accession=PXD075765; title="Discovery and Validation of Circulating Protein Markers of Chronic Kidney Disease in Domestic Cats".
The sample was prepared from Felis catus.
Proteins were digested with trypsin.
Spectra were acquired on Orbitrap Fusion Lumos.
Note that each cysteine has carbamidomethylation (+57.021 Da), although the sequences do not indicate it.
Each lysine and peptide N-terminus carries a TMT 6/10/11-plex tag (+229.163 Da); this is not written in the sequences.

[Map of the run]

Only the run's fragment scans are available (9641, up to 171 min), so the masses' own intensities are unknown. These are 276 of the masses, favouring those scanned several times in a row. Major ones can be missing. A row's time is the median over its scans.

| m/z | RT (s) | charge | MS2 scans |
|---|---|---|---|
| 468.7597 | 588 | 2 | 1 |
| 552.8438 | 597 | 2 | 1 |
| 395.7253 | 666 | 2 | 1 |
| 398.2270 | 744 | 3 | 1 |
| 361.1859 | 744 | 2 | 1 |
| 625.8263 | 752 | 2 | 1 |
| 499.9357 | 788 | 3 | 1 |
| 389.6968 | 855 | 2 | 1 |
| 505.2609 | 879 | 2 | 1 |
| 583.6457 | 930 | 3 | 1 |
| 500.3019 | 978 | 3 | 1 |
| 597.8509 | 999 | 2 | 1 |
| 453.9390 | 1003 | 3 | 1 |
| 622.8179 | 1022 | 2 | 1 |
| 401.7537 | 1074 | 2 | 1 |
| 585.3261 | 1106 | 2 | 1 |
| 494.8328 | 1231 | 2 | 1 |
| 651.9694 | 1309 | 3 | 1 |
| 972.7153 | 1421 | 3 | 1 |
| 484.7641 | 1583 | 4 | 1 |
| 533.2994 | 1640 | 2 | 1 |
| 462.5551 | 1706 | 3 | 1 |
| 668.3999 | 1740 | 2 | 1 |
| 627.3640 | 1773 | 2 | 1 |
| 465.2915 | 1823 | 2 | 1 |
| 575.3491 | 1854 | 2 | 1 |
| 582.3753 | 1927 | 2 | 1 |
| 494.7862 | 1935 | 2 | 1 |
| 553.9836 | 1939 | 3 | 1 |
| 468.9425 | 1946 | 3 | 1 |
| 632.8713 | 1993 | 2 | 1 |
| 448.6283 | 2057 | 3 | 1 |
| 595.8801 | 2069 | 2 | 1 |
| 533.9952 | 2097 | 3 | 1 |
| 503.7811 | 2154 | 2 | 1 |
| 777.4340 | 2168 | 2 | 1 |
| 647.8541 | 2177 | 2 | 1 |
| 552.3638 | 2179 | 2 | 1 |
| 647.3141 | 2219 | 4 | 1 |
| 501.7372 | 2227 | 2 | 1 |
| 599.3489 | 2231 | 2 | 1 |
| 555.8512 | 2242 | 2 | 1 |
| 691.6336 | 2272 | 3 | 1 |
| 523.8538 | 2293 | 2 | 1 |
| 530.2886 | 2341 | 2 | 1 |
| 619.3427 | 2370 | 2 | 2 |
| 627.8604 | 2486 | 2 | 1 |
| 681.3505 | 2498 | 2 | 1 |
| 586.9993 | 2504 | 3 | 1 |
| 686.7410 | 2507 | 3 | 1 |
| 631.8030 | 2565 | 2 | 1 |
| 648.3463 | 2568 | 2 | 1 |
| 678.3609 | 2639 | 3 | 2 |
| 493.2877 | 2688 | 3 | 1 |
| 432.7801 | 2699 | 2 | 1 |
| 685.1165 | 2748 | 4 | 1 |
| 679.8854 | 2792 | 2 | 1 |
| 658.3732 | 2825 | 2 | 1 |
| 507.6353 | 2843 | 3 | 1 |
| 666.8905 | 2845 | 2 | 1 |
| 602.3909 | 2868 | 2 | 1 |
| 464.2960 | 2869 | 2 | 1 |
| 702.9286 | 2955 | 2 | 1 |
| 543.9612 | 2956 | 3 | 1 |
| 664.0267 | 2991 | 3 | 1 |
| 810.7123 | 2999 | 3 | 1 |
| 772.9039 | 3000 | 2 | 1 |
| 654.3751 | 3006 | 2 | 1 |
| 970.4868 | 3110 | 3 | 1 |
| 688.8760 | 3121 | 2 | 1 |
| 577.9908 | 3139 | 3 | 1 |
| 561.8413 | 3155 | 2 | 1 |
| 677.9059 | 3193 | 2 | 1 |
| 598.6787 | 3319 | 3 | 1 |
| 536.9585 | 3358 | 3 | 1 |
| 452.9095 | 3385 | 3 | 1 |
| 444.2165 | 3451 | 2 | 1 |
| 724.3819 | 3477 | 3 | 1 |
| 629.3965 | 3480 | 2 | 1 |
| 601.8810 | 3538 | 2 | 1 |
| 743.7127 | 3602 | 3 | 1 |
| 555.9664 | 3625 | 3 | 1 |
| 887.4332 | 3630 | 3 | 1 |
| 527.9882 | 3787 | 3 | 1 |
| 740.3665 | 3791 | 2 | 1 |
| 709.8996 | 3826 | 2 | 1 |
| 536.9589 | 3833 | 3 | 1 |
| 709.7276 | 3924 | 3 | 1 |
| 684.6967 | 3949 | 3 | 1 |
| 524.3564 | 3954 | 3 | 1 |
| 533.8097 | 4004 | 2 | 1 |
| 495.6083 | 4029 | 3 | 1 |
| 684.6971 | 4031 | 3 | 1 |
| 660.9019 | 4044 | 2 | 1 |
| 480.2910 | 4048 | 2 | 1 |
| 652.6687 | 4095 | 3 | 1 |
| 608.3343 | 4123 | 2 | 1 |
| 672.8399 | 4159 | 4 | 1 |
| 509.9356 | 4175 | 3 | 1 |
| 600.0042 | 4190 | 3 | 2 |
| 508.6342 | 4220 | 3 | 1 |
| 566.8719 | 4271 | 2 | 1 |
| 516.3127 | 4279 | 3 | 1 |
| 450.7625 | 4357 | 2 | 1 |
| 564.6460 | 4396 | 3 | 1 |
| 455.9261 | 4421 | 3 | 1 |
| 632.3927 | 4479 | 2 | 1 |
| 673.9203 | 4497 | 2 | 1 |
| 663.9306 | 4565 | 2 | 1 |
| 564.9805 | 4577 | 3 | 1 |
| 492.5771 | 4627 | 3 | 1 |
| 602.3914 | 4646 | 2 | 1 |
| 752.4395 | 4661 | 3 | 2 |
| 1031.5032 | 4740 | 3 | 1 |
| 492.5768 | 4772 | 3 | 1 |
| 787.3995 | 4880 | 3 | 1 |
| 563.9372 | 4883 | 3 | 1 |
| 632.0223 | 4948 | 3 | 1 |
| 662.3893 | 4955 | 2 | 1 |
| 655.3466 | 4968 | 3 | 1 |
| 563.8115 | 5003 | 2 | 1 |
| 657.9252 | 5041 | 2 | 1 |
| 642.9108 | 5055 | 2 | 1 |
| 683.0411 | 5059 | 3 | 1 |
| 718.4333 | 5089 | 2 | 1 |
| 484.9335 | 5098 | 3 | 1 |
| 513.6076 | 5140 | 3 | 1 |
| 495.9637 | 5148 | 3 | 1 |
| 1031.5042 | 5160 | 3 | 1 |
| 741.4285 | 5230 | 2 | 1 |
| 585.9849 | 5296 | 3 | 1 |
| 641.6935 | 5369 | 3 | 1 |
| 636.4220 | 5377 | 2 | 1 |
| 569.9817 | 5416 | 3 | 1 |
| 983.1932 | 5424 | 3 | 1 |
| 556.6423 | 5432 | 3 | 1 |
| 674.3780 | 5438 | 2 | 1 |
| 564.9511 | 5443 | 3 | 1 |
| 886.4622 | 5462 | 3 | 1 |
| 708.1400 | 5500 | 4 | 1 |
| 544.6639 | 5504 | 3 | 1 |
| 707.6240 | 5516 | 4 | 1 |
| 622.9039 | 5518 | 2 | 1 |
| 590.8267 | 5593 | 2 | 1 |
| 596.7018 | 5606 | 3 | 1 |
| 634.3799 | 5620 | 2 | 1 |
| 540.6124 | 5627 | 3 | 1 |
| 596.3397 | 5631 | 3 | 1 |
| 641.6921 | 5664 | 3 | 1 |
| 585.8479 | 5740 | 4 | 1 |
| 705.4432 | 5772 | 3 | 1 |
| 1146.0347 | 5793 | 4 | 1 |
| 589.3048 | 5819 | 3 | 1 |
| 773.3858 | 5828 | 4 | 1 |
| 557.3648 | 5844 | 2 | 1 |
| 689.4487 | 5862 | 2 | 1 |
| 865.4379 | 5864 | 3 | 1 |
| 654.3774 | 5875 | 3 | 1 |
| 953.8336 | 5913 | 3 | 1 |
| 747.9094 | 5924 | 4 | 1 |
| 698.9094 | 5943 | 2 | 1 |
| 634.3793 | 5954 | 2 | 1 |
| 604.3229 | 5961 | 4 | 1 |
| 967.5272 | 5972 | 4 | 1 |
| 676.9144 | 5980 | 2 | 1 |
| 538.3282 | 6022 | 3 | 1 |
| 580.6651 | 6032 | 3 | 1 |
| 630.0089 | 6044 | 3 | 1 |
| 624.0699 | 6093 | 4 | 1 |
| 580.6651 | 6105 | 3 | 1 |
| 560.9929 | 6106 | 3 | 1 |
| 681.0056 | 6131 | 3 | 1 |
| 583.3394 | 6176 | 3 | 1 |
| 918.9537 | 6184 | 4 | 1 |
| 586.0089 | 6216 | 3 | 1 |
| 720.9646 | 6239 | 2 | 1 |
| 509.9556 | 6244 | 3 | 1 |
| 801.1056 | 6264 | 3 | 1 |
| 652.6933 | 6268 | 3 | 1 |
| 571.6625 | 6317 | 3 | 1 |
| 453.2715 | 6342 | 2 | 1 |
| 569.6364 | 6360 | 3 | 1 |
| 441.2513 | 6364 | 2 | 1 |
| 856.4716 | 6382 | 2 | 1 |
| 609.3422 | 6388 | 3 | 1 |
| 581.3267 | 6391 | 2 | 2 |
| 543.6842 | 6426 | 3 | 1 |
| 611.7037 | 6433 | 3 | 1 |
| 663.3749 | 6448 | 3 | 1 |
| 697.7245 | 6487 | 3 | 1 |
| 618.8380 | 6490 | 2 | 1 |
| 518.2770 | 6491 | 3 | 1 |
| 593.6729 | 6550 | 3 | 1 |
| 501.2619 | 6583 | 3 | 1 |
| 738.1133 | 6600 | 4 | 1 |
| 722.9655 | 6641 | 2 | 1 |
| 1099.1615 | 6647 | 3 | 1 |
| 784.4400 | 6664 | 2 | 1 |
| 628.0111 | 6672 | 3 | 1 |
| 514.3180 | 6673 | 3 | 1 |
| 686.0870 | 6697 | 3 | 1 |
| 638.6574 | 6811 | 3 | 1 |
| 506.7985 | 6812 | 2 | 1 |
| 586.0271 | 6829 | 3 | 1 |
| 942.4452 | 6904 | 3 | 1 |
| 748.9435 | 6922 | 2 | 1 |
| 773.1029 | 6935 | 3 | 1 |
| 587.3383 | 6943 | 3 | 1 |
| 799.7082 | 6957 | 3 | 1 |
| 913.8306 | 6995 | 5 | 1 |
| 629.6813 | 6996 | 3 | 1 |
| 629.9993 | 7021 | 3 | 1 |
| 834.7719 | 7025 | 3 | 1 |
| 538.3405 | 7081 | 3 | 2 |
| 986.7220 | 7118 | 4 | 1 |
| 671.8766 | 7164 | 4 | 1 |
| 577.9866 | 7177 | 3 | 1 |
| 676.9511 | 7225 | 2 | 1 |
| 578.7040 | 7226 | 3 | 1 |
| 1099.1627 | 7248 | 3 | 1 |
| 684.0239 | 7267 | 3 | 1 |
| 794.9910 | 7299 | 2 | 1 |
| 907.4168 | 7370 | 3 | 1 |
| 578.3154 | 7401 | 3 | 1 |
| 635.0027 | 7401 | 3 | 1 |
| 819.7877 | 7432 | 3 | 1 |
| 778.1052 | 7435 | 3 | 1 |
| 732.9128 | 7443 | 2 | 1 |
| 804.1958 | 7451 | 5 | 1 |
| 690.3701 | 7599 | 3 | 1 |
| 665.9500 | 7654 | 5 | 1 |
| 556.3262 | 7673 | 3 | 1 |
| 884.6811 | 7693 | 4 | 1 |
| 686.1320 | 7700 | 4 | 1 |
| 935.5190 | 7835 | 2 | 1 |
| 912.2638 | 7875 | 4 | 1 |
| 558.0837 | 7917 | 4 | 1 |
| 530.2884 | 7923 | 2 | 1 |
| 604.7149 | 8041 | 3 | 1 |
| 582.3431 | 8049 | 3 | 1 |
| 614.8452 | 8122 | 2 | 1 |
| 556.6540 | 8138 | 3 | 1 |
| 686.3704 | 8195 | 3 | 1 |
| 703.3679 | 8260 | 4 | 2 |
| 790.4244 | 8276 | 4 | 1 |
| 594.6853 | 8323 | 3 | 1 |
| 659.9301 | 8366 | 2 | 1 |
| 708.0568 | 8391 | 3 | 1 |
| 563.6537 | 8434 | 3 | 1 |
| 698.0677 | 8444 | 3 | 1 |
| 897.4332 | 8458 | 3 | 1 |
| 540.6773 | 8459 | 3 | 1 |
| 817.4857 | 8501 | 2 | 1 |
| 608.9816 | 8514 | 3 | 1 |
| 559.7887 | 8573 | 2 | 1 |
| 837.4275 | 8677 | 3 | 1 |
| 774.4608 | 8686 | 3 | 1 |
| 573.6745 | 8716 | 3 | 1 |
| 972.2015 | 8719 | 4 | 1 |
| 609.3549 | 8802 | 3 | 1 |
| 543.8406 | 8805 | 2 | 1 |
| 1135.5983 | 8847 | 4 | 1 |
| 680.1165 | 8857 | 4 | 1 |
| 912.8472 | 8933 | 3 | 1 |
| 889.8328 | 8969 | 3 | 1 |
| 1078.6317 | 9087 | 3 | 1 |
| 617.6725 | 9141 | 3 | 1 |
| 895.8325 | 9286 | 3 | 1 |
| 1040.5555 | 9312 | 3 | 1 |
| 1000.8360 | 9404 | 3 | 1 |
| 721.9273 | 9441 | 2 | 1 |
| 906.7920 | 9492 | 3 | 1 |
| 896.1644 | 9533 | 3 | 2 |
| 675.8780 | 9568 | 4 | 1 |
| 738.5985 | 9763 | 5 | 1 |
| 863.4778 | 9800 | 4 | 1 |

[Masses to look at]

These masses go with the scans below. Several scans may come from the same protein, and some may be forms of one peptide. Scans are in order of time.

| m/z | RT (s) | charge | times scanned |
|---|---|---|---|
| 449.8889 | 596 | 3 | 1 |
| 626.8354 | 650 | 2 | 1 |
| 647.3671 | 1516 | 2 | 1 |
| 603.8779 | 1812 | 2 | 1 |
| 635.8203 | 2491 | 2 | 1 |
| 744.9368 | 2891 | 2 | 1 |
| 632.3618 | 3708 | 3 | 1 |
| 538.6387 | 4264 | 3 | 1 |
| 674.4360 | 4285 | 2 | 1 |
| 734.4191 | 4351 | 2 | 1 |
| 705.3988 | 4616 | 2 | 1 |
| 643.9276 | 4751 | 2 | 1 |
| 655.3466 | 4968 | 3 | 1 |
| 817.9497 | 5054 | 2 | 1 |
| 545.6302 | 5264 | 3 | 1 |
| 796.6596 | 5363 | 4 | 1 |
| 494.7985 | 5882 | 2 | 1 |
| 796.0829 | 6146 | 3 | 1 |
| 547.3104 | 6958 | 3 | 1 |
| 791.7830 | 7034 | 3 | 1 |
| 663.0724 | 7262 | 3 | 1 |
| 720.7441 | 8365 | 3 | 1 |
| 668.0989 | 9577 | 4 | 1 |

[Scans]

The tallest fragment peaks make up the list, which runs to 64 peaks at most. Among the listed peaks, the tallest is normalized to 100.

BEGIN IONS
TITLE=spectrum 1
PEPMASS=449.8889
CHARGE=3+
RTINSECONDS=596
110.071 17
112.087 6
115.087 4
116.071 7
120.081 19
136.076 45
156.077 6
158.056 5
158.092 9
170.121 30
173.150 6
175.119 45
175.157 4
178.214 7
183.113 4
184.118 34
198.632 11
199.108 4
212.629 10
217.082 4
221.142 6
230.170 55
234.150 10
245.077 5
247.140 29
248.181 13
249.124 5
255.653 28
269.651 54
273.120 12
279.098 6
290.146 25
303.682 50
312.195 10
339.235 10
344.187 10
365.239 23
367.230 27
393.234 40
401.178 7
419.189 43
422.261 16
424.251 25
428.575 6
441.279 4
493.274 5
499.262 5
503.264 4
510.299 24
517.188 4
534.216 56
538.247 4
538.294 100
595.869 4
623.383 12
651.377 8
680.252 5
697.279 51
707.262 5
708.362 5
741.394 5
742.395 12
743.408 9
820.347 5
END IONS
Explained peaks: 175.119 is y1 +R, 290.146 is y2 +D, 419.189 is y3 +E, 534.216 is y4 +D, 697.279 is y5 +Y, 367.230 is b1 +H, 184.118 is b1²⁺, 424.251 is b2 +G, 212.629 is b2²⁺, 538.294 is b3 +N, 269.651 is b3²⁺, 651.377 is b4 +I, 158.092 is y1-NH3, 273.120 is y2-NH3, 401.178 is y3-H2O, 517.188 is y4-NH3, 680.252 is y5-NH3, 339.235 is a1, 510.299 is a3, 623.383 is a4, 217.082 is internal DE-CO, 245.077 is internal DE, 279.098 is internal YD, 110.071 is immonium H, 112.087 is immonium R-NH3, 136.076 is immonium Y, 230.170 is whole tag
Likeliest peptide: HGNIYDEDR, probability 0.99

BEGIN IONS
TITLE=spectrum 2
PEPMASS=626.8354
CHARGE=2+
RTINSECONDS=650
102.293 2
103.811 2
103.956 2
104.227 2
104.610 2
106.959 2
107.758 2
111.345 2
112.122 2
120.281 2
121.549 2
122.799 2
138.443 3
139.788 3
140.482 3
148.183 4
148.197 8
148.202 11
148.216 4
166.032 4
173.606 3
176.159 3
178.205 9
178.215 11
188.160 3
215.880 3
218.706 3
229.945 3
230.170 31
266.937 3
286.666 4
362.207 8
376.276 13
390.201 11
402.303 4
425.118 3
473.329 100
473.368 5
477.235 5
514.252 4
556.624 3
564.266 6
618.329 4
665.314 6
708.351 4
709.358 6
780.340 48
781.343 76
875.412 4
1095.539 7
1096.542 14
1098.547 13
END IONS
Explained peaks: 376.276 is y1 +K, 473.329 is y2 +P, 390.201 is b1 +C, 477.235 is b2 +S, 564.266 is b3 +S, 665.314 is b4 +T, 780.340 is b5 +D, 362.207 is a1, 230.170 is whole tag
Likeliest peptide: CSSTDPK, probability 0.99

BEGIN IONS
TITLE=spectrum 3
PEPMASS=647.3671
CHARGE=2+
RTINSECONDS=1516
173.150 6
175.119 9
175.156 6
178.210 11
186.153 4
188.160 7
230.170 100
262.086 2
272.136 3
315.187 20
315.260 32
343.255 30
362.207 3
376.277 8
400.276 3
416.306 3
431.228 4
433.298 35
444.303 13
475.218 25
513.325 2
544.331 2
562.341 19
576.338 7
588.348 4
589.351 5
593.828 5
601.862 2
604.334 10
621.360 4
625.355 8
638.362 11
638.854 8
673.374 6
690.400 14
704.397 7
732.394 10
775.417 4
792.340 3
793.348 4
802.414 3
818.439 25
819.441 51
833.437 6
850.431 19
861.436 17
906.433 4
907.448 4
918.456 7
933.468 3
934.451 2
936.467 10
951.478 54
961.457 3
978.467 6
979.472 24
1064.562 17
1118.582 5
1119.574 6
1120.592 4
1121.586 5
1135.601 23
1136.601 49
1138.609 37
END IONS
Explained peaks: 376.277 is y1 +K, 433.298 is y2 +G, 562.341 is y3 +E, 690.400 is y4 +Q, 850.431 is y5 +C, 951.478 is y6 +T, 343.255 is b1 +I, 444.303 is b2 +T, 604.334 is b3 +C, 732.394 is b4 +Q, 861.436 is b5 +E, 918.456 is b6 +G, 544.331 is y3-H2O, 673.374 is y4-NH3, 933.468 is y6-H2O, 934.451 is y6-NH3, 315.260 is a1, 416.306 is a2, 576.338 is a3, 704.397 is a4, 833.437 is a5, 638.362 is p-H2O²⁺, 638.854 is p-NH3²⁺, 230.170 is whole tag
Likeliest peptide: ITCQEGK, probability 0.99

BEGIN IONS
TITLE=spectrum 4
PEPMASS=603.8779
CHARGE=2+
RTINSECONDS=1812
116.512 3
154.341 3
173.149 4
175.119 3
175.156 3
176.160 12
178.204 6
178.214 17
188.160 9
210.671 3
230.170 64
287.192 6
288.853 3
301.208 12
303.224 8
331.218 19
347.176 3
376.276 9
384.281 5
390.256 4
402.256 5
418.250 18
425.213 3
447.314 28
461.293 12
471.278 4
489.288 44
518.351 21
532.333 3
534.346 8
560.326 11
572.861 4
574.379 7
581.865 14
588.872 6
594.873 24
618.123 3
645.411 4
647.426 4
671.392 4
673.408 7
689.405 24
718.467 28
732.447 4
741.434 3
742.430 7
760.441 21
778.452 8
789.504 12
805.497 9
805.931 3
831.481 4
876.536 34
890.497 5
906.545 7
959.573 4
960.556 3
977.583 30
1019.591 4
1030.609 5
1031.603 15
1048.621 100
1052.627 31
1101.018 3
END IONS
Explained peaks: 376.276 is y1 +K, 447.314 is y2 +A, 534.346 is y3 +S, 647.426 is y4 +I, 876.536 is y6 +QT, 331.218 is b1 +T, 560.326 is b3 +QT, 673.408 is b4 +I, 760.441 is b5 +S, 831.481 is b6 +A, 742.430 is b5-H2O, 303.224 is a1, 532.333 is a3, 645.411 is a4, 732.447 is a5, 594.873 is p-H2O²⁺, 230.170 is whole tag
Likeliest peptide: TQTISAK, probability 0.90

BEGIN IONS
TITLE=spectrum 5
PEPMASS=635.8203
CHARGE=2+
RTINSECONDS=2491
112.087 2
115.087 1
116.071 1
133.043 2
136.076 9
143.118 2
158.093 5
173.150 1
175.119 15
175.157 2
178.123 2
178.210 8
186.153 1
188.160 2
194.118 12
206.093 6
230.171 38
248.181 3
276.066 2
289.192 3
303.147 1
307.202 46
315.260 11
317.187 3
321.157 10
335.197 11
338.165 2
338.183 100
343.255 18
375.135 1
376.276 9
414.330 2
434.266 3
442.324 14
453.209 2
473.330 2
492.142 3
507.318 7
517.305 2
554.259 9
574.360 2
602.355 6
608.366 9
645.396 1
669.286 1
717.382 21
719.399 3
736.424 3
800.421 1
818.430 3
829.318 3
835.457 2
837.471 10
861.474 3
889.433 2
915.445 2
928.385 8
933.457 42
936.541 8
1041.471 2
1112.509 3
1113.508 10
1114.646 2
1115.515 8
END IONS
Explained peaks: 175.119 is y1 +R, 338.183 is y2 +Y, 453.209 is y3 +D, 554.259 is y4 +T, 669.286 is y5 +D, 829.318 is y6 +C, 928.385 is y7 +V, 343.255 is b1 +I, 442.324 is b2 +V, 602.355 is b3 +C, 717.382 is b4 +D, 818.430 is b5 +T, 933.457 is b6 +D, 158.093 is y1-NH3, 321.157 is y2-NH3, 800.421 is b5-H2O, 915.445 is b6-H2O, 315.260 is a1, 414.330 is a2, 574.360 is a3, 276.066 is internal CD, 375.135 is internal VCD, 492.142 is internal CDTD, 112.087 is immonium R-NH3, 133.043 is immonium C(cam), 136.076 is immonium Y, 230.171 is whole tag
Likeliest peptide: IVCDTDYR, probability 0.99

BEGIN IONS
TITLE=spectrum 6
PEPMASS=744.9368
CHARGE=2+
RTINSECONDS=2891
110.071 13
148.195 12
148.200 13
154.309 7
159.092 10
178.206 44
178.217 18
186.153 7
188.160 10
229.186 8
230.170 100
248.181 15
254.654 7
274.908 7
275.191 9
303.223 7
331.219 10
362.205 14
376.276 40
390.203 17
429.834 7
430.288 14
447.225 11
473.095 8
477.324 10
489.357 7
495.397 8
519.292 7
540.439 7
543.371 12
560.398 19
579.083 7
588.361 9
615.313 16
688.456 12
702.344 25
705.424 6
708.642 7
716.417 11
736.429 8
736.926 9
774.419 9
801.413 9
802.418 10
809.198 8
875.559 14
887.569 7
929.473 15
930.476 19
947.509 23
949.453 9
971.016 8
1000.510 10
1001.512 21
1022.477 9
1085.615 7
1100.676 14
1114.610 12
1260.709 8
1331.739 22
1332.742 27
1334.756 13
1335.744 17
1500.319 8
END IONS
Explained peaks: 376.276 is y1 +K, 489.357 is y2 +I, 560.398 is y3 +A, 688.456 is y4 +Q, 390.203 is b1 +C, 447.225 is b2 +G, 615.313 is b4 +PA, 702.344 is b5 +S, 801.413 is b6 +V, 929.473 is b7 +Q, 1000.510 is b8 +A, 543.371 is y3-NH3, 362.205 is a1, 736.429 is p-NH3²⁺, 230.170 is whole tag, 736.926 is p-NH3²⁺+i
Likeliest peptide: CGPASVQAIK, probability 0.99

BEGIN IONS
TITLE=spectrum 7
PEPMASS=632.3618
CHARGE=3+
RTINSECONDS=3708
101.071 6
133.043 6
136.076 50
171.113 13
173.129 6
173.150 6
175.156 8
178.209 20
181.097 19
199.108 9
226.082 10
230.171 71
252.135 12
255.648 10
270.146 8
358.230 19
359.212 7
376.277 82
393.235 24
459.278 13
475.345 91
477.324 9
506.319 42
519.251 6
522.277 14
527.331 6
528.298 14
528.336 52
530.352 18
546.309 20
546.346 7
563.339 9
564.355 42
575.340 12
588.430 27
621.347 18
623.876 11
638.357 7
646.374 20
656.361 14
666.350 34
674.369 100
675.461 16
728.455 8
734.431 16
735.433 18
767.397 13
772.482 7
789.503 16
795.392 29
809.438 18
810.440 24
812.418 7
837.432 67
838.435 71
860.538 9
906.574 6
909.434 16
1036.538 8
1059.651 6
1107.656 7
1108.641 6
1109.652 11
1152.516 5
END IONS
Explained peaks: 376.277 is y1 +K, 475.345 is y2 +V, 588.430 is y3 +L, 675.461 is y4 +S, 789.503 is y5 +N, 860.538 is y6 +A, 358.230 is b1 +Q, 459.278 is b2 +T, 546.309 is b3 +S, 674.369 is b4 +Q, 837.432 is b5 +Y, 772.482 is y5-NH3, 528.298 is b3-H2O, 656.361 is b4-H2O, 646.374 is a4, 809.438 is a5, 171.113 is internal PT-CO, 181.097 is internal PT-H2O, 199.108 is internal PT, 252.135 is internal PTA-H2O, 270.146 is internal PTA, 101.071 is immonium Q, 136.076 is immonium Y, 230.171 is whole tag, 838.435 is b5+i
Likeliest peptide: QTSQYPTANSLVK, probability 0.99

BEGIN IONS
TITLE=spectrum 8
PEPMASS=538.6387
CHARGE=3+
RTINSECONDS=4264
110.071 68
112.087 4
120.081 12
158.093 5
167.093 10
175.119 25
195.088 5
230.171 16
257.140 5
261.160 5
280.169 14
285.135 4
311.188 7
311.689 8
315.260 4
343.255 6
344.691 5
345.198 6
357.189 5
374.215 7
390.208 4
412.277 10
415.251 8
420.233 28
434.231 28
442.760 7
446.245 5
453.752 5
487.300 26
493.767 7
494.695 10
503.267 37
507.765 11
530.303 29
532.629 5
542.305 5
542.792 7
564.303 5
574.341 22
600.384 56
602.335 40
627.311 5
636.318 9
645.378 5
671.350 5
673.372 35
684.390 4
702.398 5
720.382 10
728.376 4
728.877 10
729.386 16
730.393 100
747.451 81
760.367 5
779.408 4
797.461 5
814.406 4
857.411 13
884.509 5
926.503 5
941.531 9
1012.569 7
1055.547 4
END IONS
Explained peaks: 175.119 is y1 +R, 374.215 is y3 +QA, 487.300 is y4 +L, 600.384 is y5 +L, 747.451 is y6 +F, 884.509 is y7 +H, 442.760 is y7²⁺, 941.531 is y8 +G, 1012.569 is y9 +A, 345.198 is b1 +D, 446.245 is b2 +T, 503.267 is b3 +G, 602.335 is b4 +V, 673.372 is b5 +A, 730.393 is b6 +G, 434.231 is b7²⁺ +H, 507.765 is b8²⁺ +F, 564.303 is b9²⁺ +L, 158.093 is y1-NH3, 357.189 is y3-NH3, 574.341 is a4, 645.378 is a5, 702.398 is a6, 532.629 is p-H2O³⁺, 167.093 is internal GH-CO, 195.088 is internal GH, 257.140 is internal HF-CO, 261.160 is internal FL, 285.135 is internal HF, 110.071 is immonium H, 112.087 is immonium R-NH3, 120.081 is immonium F, 230.171 is whole tag
Likeliest peptide: DTGVAGHFLLQAR, probability 0.99

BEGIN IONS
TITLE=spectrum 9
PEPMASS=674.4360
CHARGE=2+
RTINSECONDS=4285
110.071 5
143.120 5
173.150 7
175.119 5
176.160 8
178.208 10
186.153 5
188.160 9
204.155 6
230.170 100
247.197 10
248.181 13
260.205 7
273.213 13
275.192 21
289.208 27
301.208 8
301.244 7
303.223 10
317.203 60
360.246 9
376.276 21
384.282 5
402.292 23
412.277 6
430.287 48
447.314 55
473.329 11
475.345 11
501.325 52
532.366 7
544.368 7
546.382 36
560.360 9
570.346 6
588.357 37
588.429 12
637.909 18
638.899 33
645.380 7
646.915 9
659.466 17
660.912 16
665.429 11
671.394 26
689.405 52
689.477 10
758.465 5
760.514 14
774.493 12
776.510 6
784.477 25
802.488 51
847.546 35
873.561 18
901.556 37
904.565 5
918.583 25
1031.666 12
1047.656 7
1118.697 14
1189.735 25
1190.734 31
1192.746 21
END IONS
Explained peaks: 376.276 is y1 +K, 546.382 is y3 +GI, 659.466 is y4 +L, 760.514 is y5 +T, 847.546 is y6 +S, 501.325 is b3 +GTL, 588.357 is b4 +S, 689.405 is b5 +T, 802.488 is b6 +L, 570.346 is b4-H2O, 671.394 is b5-H2O, 784.477 is b6-H2O, 360.246 is a2, 473.329 is a3, 560.360 is a4, 774.493 is a6, 665.429 is p-H2O²⁺, 230.170 is whole tag
Likeliest peptide: GTLSTLGIK, probability 0.75; alternatively none of these, probability 0.25

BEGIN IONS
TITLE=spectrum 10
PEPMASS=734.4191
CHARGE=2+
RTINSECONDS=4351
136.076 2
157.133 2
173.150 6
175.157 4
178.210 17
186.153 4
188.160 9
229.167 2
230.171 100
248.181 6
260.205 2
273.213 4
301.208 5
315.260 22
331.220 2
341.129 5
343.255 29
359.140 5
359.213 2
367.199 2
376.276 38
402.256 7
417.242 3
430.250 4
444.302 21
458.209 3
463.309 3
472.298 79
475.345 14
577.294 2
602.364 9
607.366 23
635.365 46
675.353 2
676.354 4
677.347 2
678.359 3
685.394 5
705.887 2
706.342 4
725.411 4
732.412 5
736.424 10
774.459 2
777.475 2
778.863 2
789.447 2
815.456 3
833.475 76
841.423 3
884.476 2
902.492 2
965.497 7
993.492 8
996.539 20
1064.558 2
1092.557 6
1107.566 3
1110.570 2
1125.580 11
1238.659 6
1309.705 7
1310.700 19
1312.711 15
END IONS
Explained peaks: 376.276 is y1 +K, 475.345 is y2 +V, 736.424 is y4 +TC, 417.242 is y5²⁺ +P, 996.539 is y6 +Y, 1125.580 is y7 +E, 343.255 is b1 +L, 472.298 is b2 +E, 635.365 is b3 +Y, 732.412 is b4 +P, 993.492 is b6 +TC, 1092.557 is b7 +V, 1107.566 is y7-H2O, 815.456 is b5-H2O, 315.260 is a1, 444.302 is a2, 607.366 is a3, 965.497 is a6, 725.411 is p-H2O²⁺, 341.129 is internal PTC-H2O, 359.140 is internal PTC, 458.209 is internal PTCV, 136.076 is immonium Y, 230.171 is whole tag
Likeliest peptide: LEYPTCVK, probability 0.98

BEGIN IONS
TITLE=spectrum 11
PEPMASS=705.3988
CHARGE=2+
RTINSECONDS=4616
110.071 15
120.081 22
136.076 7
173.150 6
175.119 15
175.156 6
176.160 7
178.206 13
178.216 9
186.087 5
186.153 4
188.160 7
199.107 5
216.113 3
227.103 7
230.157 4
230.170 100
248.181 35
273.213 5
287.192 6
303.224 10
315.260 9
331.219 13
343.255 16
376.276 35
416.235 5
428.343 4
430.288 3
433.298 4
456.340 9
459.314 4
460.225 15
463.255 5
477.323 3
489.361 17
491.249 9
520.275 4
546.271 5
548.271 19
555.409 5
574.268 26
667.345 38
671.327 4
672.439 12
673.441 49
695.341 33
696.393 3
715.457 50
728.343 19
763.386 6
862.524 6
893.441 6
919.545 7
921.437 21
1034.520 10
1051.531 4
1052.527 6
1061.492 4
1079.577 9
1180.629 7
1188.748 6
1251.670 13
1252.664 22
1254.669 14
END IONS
Explained peaks: 376.276 is y1 +K, 489.361 is y2 +I, 715.457 is y4 +PE, 862.524 is y5 +F, 919.545 is y6 +G, 1079.577 is y7 +C, 331.219 is b1 +T, 491.249 is b2 +C, 548.271 is b3 +G, 695.341 is b4 +F, 921.437 is b6 +PE, 1034.520 is b7 +I, 303.224 is a1, 463.255 is a2, 520.275 is a3, 667.345 is a4, 893.441 is a6, 696.393 is p-H2O²⁺, 120.081 is immonium F, 230.170 is whole tag
Likeliest peptide: TCGFPEIK, probability 0.99

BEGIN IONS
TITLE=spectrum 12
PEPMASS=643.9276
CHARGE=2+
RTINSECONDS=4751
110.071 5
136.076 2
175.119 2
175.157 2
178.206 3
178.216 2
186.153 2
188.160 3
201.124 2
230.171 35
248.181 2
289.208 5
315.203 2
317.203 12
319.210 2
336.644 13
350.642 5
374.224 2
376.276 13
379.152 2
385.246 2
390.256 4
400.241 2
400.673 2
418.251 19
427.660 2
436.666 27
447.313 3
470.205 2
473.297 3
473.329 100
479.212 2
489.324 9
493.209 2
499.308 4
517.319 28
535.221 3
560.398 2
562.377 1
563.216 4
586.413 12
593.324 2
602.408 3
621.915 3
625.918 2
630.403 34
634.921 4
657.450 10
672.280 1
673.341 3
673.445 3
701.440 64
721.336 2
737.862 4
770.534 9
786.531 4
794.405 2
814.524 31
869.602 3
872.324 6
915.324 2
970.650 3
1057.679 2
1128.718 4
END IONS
Explained peaks: 376.276 is y1 +K, 473.329 is y2 +P, 586.413 is y3 +I, 657.450 is y4 +A, 770.534 is y5 +L, 869.602 is y6 +V, 970.650 is y7 +T, 317.203 is b1 +S, 418.251 is b2 +T, 517.319 is b3 +V, 630.403 is b4 +L, 701.440 is b5 +A, 814.524 is b6 +I, 400.241 is b2-H2O, 499.308 is b3-H2O, 289.208 is a1, 390.256 is a2, 489.324 is a3, 602.408 is a4, 673.445 is a5, 786.531 is a6, 634.921 is p-H2O²⁺, 201.124 is internal TV, 385.246 is internal TVLA, 230.171 is whole tag
Likeliest peptide: STVLAIPK, probability 0.99

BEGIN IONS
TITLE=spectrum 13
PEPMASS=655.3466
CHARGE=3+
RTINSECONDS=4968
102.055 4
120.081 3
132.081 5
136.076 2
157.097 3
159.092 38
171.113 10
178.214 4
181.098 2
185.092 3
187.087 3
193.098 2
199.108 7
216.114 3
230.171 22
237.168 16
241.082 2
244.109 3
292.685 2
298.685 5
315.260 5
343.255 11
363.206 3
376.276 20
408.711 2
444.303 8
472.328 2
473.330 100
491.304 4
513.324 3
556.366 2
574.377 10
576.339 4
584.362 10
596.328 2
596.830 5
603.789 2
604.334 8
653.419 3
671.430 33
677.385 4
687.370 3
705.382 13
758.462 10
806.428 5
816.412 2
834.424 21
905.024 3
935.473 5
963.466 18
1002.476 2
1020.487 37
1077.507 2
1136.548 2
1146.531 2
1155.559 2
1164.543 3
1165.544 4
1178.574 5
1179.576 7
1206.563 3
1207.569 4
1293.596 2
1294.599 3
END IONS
Explained peaks: 376.276 is y1 +K, 473.330 is y2 +P, 237.168 is y2²⁺, 574.377 is y3 +T, 671.430 is y4 +P, 758.462 is y5 +S, 343.255 is b1 +I, 444.303 is b2 +T, 604.334 is b3 +C, 705.382 is b4 +T, 834.424 is b5 +E, 963.466 is b6 +E, 1020.487 is b7 +G, 1206.563 is b8 +W, 1293.596 is b9 +S, 556.366 is y3-H2O, 653.419 is y4-H2O, 687.370 is b4-H2O, 816.412 is b5-H2O, 1002.476 is b7-H2O, 315.260 is a1, 576.339 is a3, 677.385 is a4, 806.428 is a5, 935.473 is a6, 1178.574 is a8, 157.097 is internal SP-CO, 171.113 is internal PT-CO, 181.098 is internal PT-H2O, 185.092 is internal SP, 199.108 is internal PT, 216.114 is internal GW-CO, 244.109 is internal GW, 102.055 is immonium E, 159.092 is immonium W, 230.171 is whole tag, 1207.569 is b8+i, 1294.599 is b9+i
Likeliest peptide: ITCTEEGWSPTPK, probability 0.99

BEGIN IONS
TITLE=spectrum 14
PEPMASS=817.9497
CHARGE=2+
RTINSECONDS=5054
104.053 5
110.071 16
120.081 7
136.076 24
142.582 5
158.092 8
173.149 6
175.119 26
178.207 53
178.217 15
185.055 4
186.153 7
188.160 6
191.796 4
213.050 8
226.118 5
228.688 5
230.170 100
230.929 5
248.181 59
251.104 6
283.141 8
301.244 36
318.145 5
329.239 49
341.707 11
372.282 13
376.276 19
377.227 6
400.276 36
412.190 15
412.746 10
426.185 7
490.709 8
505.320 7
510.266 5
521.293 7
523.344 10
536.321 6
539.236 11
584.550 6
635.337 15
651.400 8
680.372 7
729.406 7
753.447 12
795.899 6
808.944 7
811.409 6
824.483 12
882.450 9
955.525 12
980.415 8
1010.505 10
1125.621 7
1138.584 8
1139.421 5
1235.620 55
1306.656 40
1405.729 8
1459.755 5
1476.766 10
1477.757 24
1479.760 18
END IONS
Explained peaks: 175.119 is y1 +R, 510.266 is y4 +STF, 680.372 is y6 +AV, 811.409 is y7 +M, 882.450 is y8 +A, 1010.505 is y10 +GA, 1235.620 is y12 +PQ, 1306.656 is y13 +A, 329.239 is b1 +V, 400.276 is b2 +A, 753.447 is b6, 824.483 is b7 +A, 955.525 is b8 +M, 1125.621 is b10 +AV, 158.092 is y1-NH3, 301.244 is a1, 372.282 is a2, 808.944 is p-H2O²⁺, 283.141 is internal PQG, 104.053 is immonium M, 120.081 is immonium F, 230.170 is whole tag
Likeliest peptide: VAPQGAAMAVSTFR, probability 0.99

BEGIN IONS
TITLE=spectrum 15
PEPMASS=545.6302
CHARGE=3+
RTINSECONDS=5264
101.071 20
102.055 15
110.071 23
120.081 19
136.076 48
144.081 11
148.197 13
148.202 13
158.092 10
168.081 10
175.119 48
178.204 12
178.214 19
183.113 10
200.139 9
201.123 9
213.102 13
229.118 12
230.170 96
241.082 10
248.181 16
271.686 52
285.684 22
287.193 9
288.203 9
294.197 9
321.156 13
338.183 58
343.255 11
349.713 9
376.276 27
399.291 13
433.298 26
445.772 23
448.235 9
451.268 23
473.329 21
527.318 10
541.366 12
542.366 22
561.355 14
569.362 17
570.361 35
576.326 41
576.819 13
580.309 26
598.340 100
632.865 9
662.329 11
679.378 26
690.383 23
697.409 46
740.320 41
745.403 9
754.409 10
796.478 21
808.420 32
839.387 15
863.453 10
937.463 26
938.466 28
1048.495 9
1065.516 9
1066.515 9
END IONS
Explained peaks: 175.119 is y1 +R, 338.183 is y2 +Y, 740.320 is y6, 839.387 is y7 +V, 938.466 is y8 +V, 287.193 is b1 +G, 598.340 is b4 +PVD, 697.409 is b5 +V, 796.478 is b6 +V, 158.092 is y1-NH3, 321.156 is y2-NH3, 102.055 is immonium E, 136.076 is immonium Y, 230.170 is whole tag
Likeliest peptide: GPVDVVVGETDYR, probability 0.90

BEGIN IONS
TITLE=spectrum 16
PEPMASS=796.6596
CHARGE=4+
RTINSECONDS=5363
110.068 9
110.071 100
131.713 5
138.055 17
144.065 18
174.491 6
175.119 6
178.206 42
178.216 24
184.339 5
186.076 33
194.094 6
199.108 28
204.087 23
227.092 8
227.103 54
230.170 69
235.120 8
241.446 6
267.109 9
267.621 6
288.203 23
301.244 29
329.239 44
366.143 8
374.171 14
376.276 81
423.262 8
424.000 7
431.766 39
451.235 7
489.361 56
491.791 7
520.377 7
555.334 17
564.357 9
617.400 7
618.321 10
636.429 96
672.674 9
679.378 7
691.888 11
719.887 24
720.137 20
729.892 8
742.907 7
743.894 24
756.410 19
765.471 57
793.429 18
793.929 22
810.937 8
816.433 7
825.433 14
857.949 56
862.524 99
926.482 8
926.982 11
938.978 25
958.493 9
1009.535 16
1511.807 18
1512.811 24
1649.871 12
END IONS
Explained peaks: no ion series assigned
Likeliest peptide: unknown

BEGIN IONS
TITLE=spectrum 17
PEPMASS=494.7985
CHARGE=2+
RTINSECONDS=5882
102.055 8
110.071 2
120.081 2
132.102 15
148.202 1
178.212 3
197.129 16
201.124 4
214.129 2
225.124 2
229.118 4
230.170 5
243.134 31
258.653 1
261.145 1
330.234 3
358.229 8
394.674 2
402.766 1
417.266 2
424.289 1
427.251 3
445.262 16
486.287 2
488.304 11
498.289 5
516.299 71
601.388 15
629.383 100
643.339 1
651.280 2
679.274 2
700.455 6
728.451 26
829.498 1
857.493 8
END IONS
Explained peaks: no ion series assigned
Likeliest peptide: no confident match

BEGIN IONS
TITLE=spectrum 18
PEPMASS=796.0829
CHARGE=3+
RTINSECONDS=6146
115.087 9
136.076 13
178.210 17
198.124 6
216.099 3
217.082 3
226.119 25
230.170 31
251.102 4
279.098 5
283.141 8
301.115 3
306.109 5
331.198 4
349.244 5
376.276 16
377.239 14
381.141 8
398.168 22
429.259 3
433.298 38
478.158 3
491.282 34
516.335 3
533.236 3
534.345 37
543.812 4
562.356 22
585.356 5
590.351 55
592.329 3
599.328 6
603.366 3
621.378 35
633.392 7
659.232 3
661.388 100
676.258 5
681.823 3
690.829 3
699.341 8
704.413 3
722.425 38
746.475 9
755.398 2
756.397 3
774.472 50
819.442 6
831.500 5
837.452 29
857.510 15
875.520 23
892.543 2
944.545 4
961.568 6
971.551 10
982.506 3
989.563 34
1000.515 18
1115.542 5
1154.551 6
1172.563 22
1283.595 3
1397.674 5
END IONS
Explained peaks: 376.276 is y1 +K, 433.298 is y2 +G, 534.345 is y3 +T, 621.378 is y4 +S, 722.425 is y5 +T, 837.452 is y6 +D, 1000.515 is y7 +Y, 1115.542 is y8 +D, 1172.563 is y9 +G, 1397.674 is y11 +PQ, 699.341 is y11²⁺, 377.239 is b1 +F, 491.282 is b2 +N, 590.351 is b3 +V, 661.388 is b4 +A, 774.472 is b5 +I, 875.520 is b6 +T, 989.563 is b7 +N, 516.335 is y3-H2O, 603.366 is y4-H2O, 704.413 is y5-H2O, 819.442 is y6-H2O, 982.506 is y7-H2O, 1154.551 is y9-H2O, 1283.595 is y10-NH3, 690.829 is y11-NH3²⁺, 857.510 is b6-H2O, 971.551 is b7-H2O, 349.244 is a1, 562.356 is a3, 633.392 is a4, 746.475 is a5, 961.568 is a7, 198.124 is internal PQ-CO, 216.099 is internal TN, 217.082 is internal DT, 226.119 is internal PQ, 251.102 is internal DY-CO, 279.098 is internal DY, 283.141 is internal PQG, 301.115 is internal QGD, 398.168 is internal PQGD, 676.258 is internal PQGDYD, 136.076 is immonium Y, 230.170 is whole tag
Likeliest peptide: FNVAITNPQGDYDTSTGK, probability 0.99

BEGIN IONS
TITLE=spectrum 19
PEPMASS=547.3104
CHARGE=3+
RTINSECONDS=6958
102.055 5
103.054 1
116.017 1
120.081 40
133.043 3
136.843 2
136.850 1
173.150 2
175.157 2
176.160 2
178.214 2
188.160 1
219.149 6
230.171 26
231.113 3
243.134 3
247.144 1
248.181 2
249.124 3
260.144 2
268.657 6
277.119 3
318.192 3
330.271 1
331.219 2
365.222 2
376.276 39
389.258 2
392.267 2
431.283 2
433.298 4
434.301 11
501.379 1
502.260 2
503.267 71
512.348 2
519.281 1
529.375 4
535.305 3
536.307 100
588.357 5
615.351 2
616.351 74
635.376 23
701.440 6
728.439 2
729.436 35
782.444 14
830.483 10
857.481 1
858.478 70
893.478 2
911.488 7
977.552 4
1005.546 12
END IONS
Explained peaks: 376.276 is y1 +K, 536.307 is y2 +C, 268.657 is y2²⁺, 635.376 is y3 +V, 318.192 is y3²⁺, 782.444 is y4 +F, 911.488 is y5 +E, 331.219 is b1 +T, 503.267 is b3 +GD, 616.351 is b4 +I, 729.436 is b5 +I, 858.478 is b6 +E, 1005.546 is b7 +F, 519.281 is y2-NH3, 260.144 is y2-NH3²⁺, 893.478 is y5-H2O, 588.357 is a4, 701.440 is a5, 830.483 is a6, 977.552 is a7, 219.149 is internal FV-CO, 243.134 is internal IE, 247.144 is internal FV, 249.124 is internal EF-CO, 277.119 is internal EF, 102.055 is immonium E, 120.081 is immonium F, 133.043 is immonium C(cam), 230.171 is whole tag
Likeliest peptide: TGDIIEFVCK, probability 0.99

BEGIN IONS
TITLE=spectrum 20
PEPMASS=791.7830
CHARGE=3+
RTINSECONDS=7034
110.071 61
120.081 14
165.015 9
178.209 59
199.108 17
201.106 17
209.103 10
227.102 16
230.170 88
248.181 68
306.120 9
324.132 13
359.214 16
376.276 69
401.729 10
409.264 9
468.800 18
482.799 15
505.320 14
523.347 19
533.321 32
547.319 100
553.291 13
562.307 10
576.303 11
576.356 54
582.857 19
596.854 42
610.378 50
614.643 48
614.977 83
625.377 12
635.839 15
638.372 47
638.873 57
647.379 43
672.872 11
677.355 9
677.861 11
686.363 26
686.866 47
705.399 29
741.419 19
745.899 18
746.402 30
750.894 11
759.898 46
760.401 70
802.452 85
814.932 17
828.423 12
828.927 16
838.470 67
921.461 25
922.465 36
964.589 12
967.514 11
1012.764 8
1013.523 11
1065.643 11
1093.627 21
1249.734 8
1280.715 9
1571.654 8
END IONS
Explained peaks: 376.276 is y1 +K, 523.347 is y2 +F, 610.378 is y3 +S, 741.419 is y4 +M, 838.470 is y5 +P, 967.514 is y6 +E, 1280.715 is y9 +VTL, 409.264 is b3²⁺ +KET, 964.589 is b4 +F, 482.799 is b4²⁺, 1093.627 is b5 +E, 547.319 is b5²⁺, 596.854 is b6²⁺ +V, 647.379 is b7²⁺ +T, 638.372 is b7-H2O²⁺, 1065.643 is a5, 120.081 is immonium F, 230.170 is whole tag, 638.873 is b7-H2O²⁺+i
Likeliest peptide: KETFEVTLEPMSFK, probability 0.99

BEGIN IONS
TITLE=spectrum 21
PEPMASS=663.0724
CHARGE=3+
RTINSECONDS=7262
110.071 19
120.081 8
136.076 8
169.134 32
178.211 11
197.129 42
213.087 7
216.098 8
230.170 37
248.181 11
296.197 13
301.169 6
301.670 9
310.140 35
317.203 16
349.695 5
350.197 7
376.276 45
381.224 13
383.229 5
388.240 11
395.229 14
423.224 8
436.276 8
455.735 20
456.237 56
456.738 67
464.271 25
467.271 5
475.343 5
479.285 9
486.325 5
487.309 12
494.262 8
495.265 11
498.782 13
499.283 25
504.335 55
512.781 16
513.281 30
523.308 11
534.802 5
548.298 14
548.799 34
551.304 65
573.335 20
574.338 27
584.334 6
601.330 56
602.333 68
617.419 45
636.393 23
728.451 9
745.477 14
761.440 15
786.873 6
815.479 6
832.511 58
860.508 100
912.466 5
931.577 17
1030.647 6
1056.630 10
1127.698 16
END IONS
Explained peaks: 376.276 is y1 +K, 504.335 is y2 +Q, 617.419 is y3 +L, 745.477 is y4 +Q, 832.511 is y5 +S, 931.577 is y6 +V, 1030.647 is y7 +V, 1127.698 is y8 +P, 388.240 is b2 +GT, 551.304 is b3 +Y, 761.440 is b5 +IP, 860.508 is b6 +V, 1056.630 is b8 +PV, 486.325 is y2-H2O, 487.309 is y2-NH3, 728.451 is y4-NH3, 815.479 is y5-NH3, 523.308 is a3, 296.197 is internal VPV, 383.229 is internal PVVS, 136.076 is immonium Y, 230.170 is whole tag
Likeliest peptide: GTYIPVPVVSQLQK, probability 0.99

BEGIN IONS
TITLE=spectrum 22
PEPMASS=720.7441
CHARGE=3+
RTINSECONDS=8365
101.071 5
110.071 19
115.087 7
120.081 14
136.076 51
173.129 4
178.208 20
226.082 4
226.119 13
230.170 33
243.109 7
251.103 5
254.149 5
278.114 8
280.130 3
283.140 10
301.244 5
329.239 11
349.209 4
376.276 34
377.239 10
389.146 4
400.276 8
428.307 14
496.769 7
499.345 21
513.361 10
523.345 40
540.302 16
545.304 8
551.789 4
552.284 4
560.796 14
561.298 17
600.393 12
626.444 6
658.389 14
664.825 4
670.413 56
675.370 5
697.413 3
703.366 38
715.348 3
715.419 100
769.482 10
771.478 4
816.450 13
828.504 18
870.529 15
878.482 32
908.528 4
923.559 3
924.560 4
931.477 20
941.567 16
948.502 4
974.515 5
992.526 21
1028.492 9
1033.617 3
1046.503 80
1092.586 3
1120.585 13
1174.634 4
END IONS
Explained peaks: 376.276 is y1 +K, 523.345 is y2 +F, 670.413 is y3 +F, 769.482 is y4 +V, 870.529 is y5 +T, 941.567 is y6 +A, 329.239 is b1 +V, 428.307 is b2 +V, 499.345 is b3 +A, 600.393 is b4 +T, 715.419 is b5 +D, 878.482 is b6 +Y, 992.526 is b7 +N, 1120.585 is b8 +Q, 923.559 is y6-H2O, 697.413 is b5-H2O, 974.515 is b7-H2O, 301.244 is a1, 1092.586 is a8, 243.109 is internal NQ, 278.114 is internal YN, 101.071 is immonium Q, 120.081 is immonium F, 136.076 is immonium Y, 230.170 is whole tag, 924.560 is y6-H2O+i
Likeliest peptide: VVATDYNQVATVFFK, probability 0.99

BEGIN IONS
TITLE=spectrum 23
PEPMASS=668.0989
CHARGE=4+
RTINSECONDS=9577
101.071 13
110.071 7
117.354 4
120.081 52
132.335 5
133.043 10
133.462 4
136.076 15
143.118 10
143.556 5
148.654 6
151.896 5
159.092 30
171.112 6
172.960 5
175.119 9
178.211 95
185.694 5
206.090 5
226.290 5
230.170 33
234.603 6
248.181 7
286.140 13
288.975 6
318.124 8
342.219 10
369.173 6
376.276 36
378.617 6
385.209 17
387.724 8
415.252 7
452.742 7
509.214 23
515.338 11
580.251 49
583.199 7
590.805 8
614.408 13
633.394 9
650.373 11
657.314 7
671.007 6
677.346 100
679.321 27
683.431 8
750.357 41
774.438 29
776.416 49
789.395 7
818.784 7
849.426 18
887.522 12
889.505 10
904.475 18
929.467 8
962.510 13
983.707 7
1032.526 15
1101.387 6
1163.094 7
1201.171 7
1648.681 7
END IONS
Explained peaks: 175.119 is y1 +R, 509.214 is y4 +SSC, 580.251 is y5 +A, 679.321 is y6 +V, 750.357 is y7 +A, 849.426 is y8 +V, 962.510 is y9 +L, 415.252 is b2 +AN, 677.346 is b4 +FD, 776.416 is b5 +V, 904.475 is b6 +Q, 1032.526 is b7 +Q, 318.124 is y2-NH3, 143.118 is internal VA-CO, 171.112 is internal VA, 101.071 is immonium Q, 120.081 is immonium F, 133.043 is immonium C(cam), 159.092 is immonium W, 230.170 is whole tag
Likeliest peptide: ANFDVQQFAGTWLLVAVASSCR, probability 0.99

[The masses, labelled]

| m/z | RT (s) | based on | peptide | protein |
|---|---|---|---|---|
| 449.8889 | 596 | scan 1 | HGNIYDEDR | Sushi domain-containing protein (A0ABI7WAM4) |
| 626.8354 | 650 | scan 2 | CSSTDPK | Sushi domain-containing protein (A0ABI7WAM4) |
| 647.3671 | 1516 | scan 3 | ITCQEGK | Sushi domain-containing protein (A0ABI7WAM4) |
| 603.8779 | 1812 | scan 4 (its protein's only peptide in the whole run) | TQTISAK | EXOSC9 (rests on one peptide) |
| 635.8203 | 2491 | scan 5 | IVCDTDYR | Sushi domain-containing protein (A0ABI7WAM4) |
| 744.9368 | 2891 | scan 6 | CGPASVQAIK | F13A1 |
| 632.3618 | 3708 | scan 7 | QTSQYPTANSLVK | C1QC |
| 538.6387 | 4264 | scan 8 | DTGVAGHFLLQAR | C8G |
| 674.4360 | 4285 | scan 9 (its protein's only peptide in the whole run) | GTLSTLGIK (uncertain) | Trafficking protein particle complex 6A (A0ABI7XRD1), if the peptide is right (rests on one peptide) |
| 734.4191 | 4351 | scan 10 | LEYPTCVK | Sushi domain-containing protein (A0ABI7WAM4) |
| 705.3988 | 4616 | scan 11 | TCGFPEIK | Sushi domain-containing protein (A0ABI7WAM4) |
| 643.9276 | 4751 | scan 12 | STVLAIPK | F13A1 |
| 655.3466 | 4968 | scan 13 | ITCTEEGWSPTPK | Sushi domain-containing protein (A0ABI7WAM4) |
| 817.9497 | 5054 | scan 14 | VAPQGAAMAVSTFR | C8G |
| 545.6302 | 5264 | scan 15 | GPVDVVVGETDYR | C8G |
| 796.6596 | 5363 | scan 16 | unknown | - |
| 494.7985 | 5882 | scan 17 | unknown | - |
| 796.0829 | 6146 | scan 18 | FNVAITNPQGDYDTSTGK | C1QC |
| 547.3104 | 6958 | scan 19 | TGDIIEFVCK | Sushi domain-containing protein (A0ABI7WAM4) |
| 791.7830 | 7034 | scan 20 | KETFEVTLEPMSFK | F13A1 |
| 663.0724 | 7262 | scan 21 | GTYIPVPVVSQLQK | F13A1 |
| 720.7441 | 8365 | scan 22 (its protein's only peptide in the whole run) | VVATDYNQVATVFFK | Lipocalin/cytosolic fatty-acid binding domain-containing protein (A0ABI7YJ76) (rests on one peptide) |
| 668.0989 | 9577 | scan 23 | ANFDVQQFAGTWLLVAVASSCR | C8G |

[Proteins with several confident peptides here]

- Scans 1, 2, 3, 5, 10, 11, 13 and 19: 8 peptides of Sushi domain-containing protein (LOC101085428, A0ABI7WAM4). These scans cover residues 89-105, 137-149, 179-186, 207-213, 300-309 and 323-337 of its 340 residues.
- Scans 6, 12, 20 and 21: 4 peptides of Transglutaminase-like domain-containing protein (F13A1, A0ABI7ZQ87). These scans cover residues 115-128, 410-419, 571-584 and 625-632 of its 761 residues.
- Scans 7 and 18: 2 peptides of C1q domain-containing protein (C1QC, A0ABI7YIW5). These scans cover residues 127-157 of its 245 residues.
- Scans 8, 14, 15 and 23: 4 peptides of Complement C8 gamma chain (C8G, A0ABI8AH58). These scans cover residues 105-126, 142-155, 170-182 and 186-198 of its 267 residues.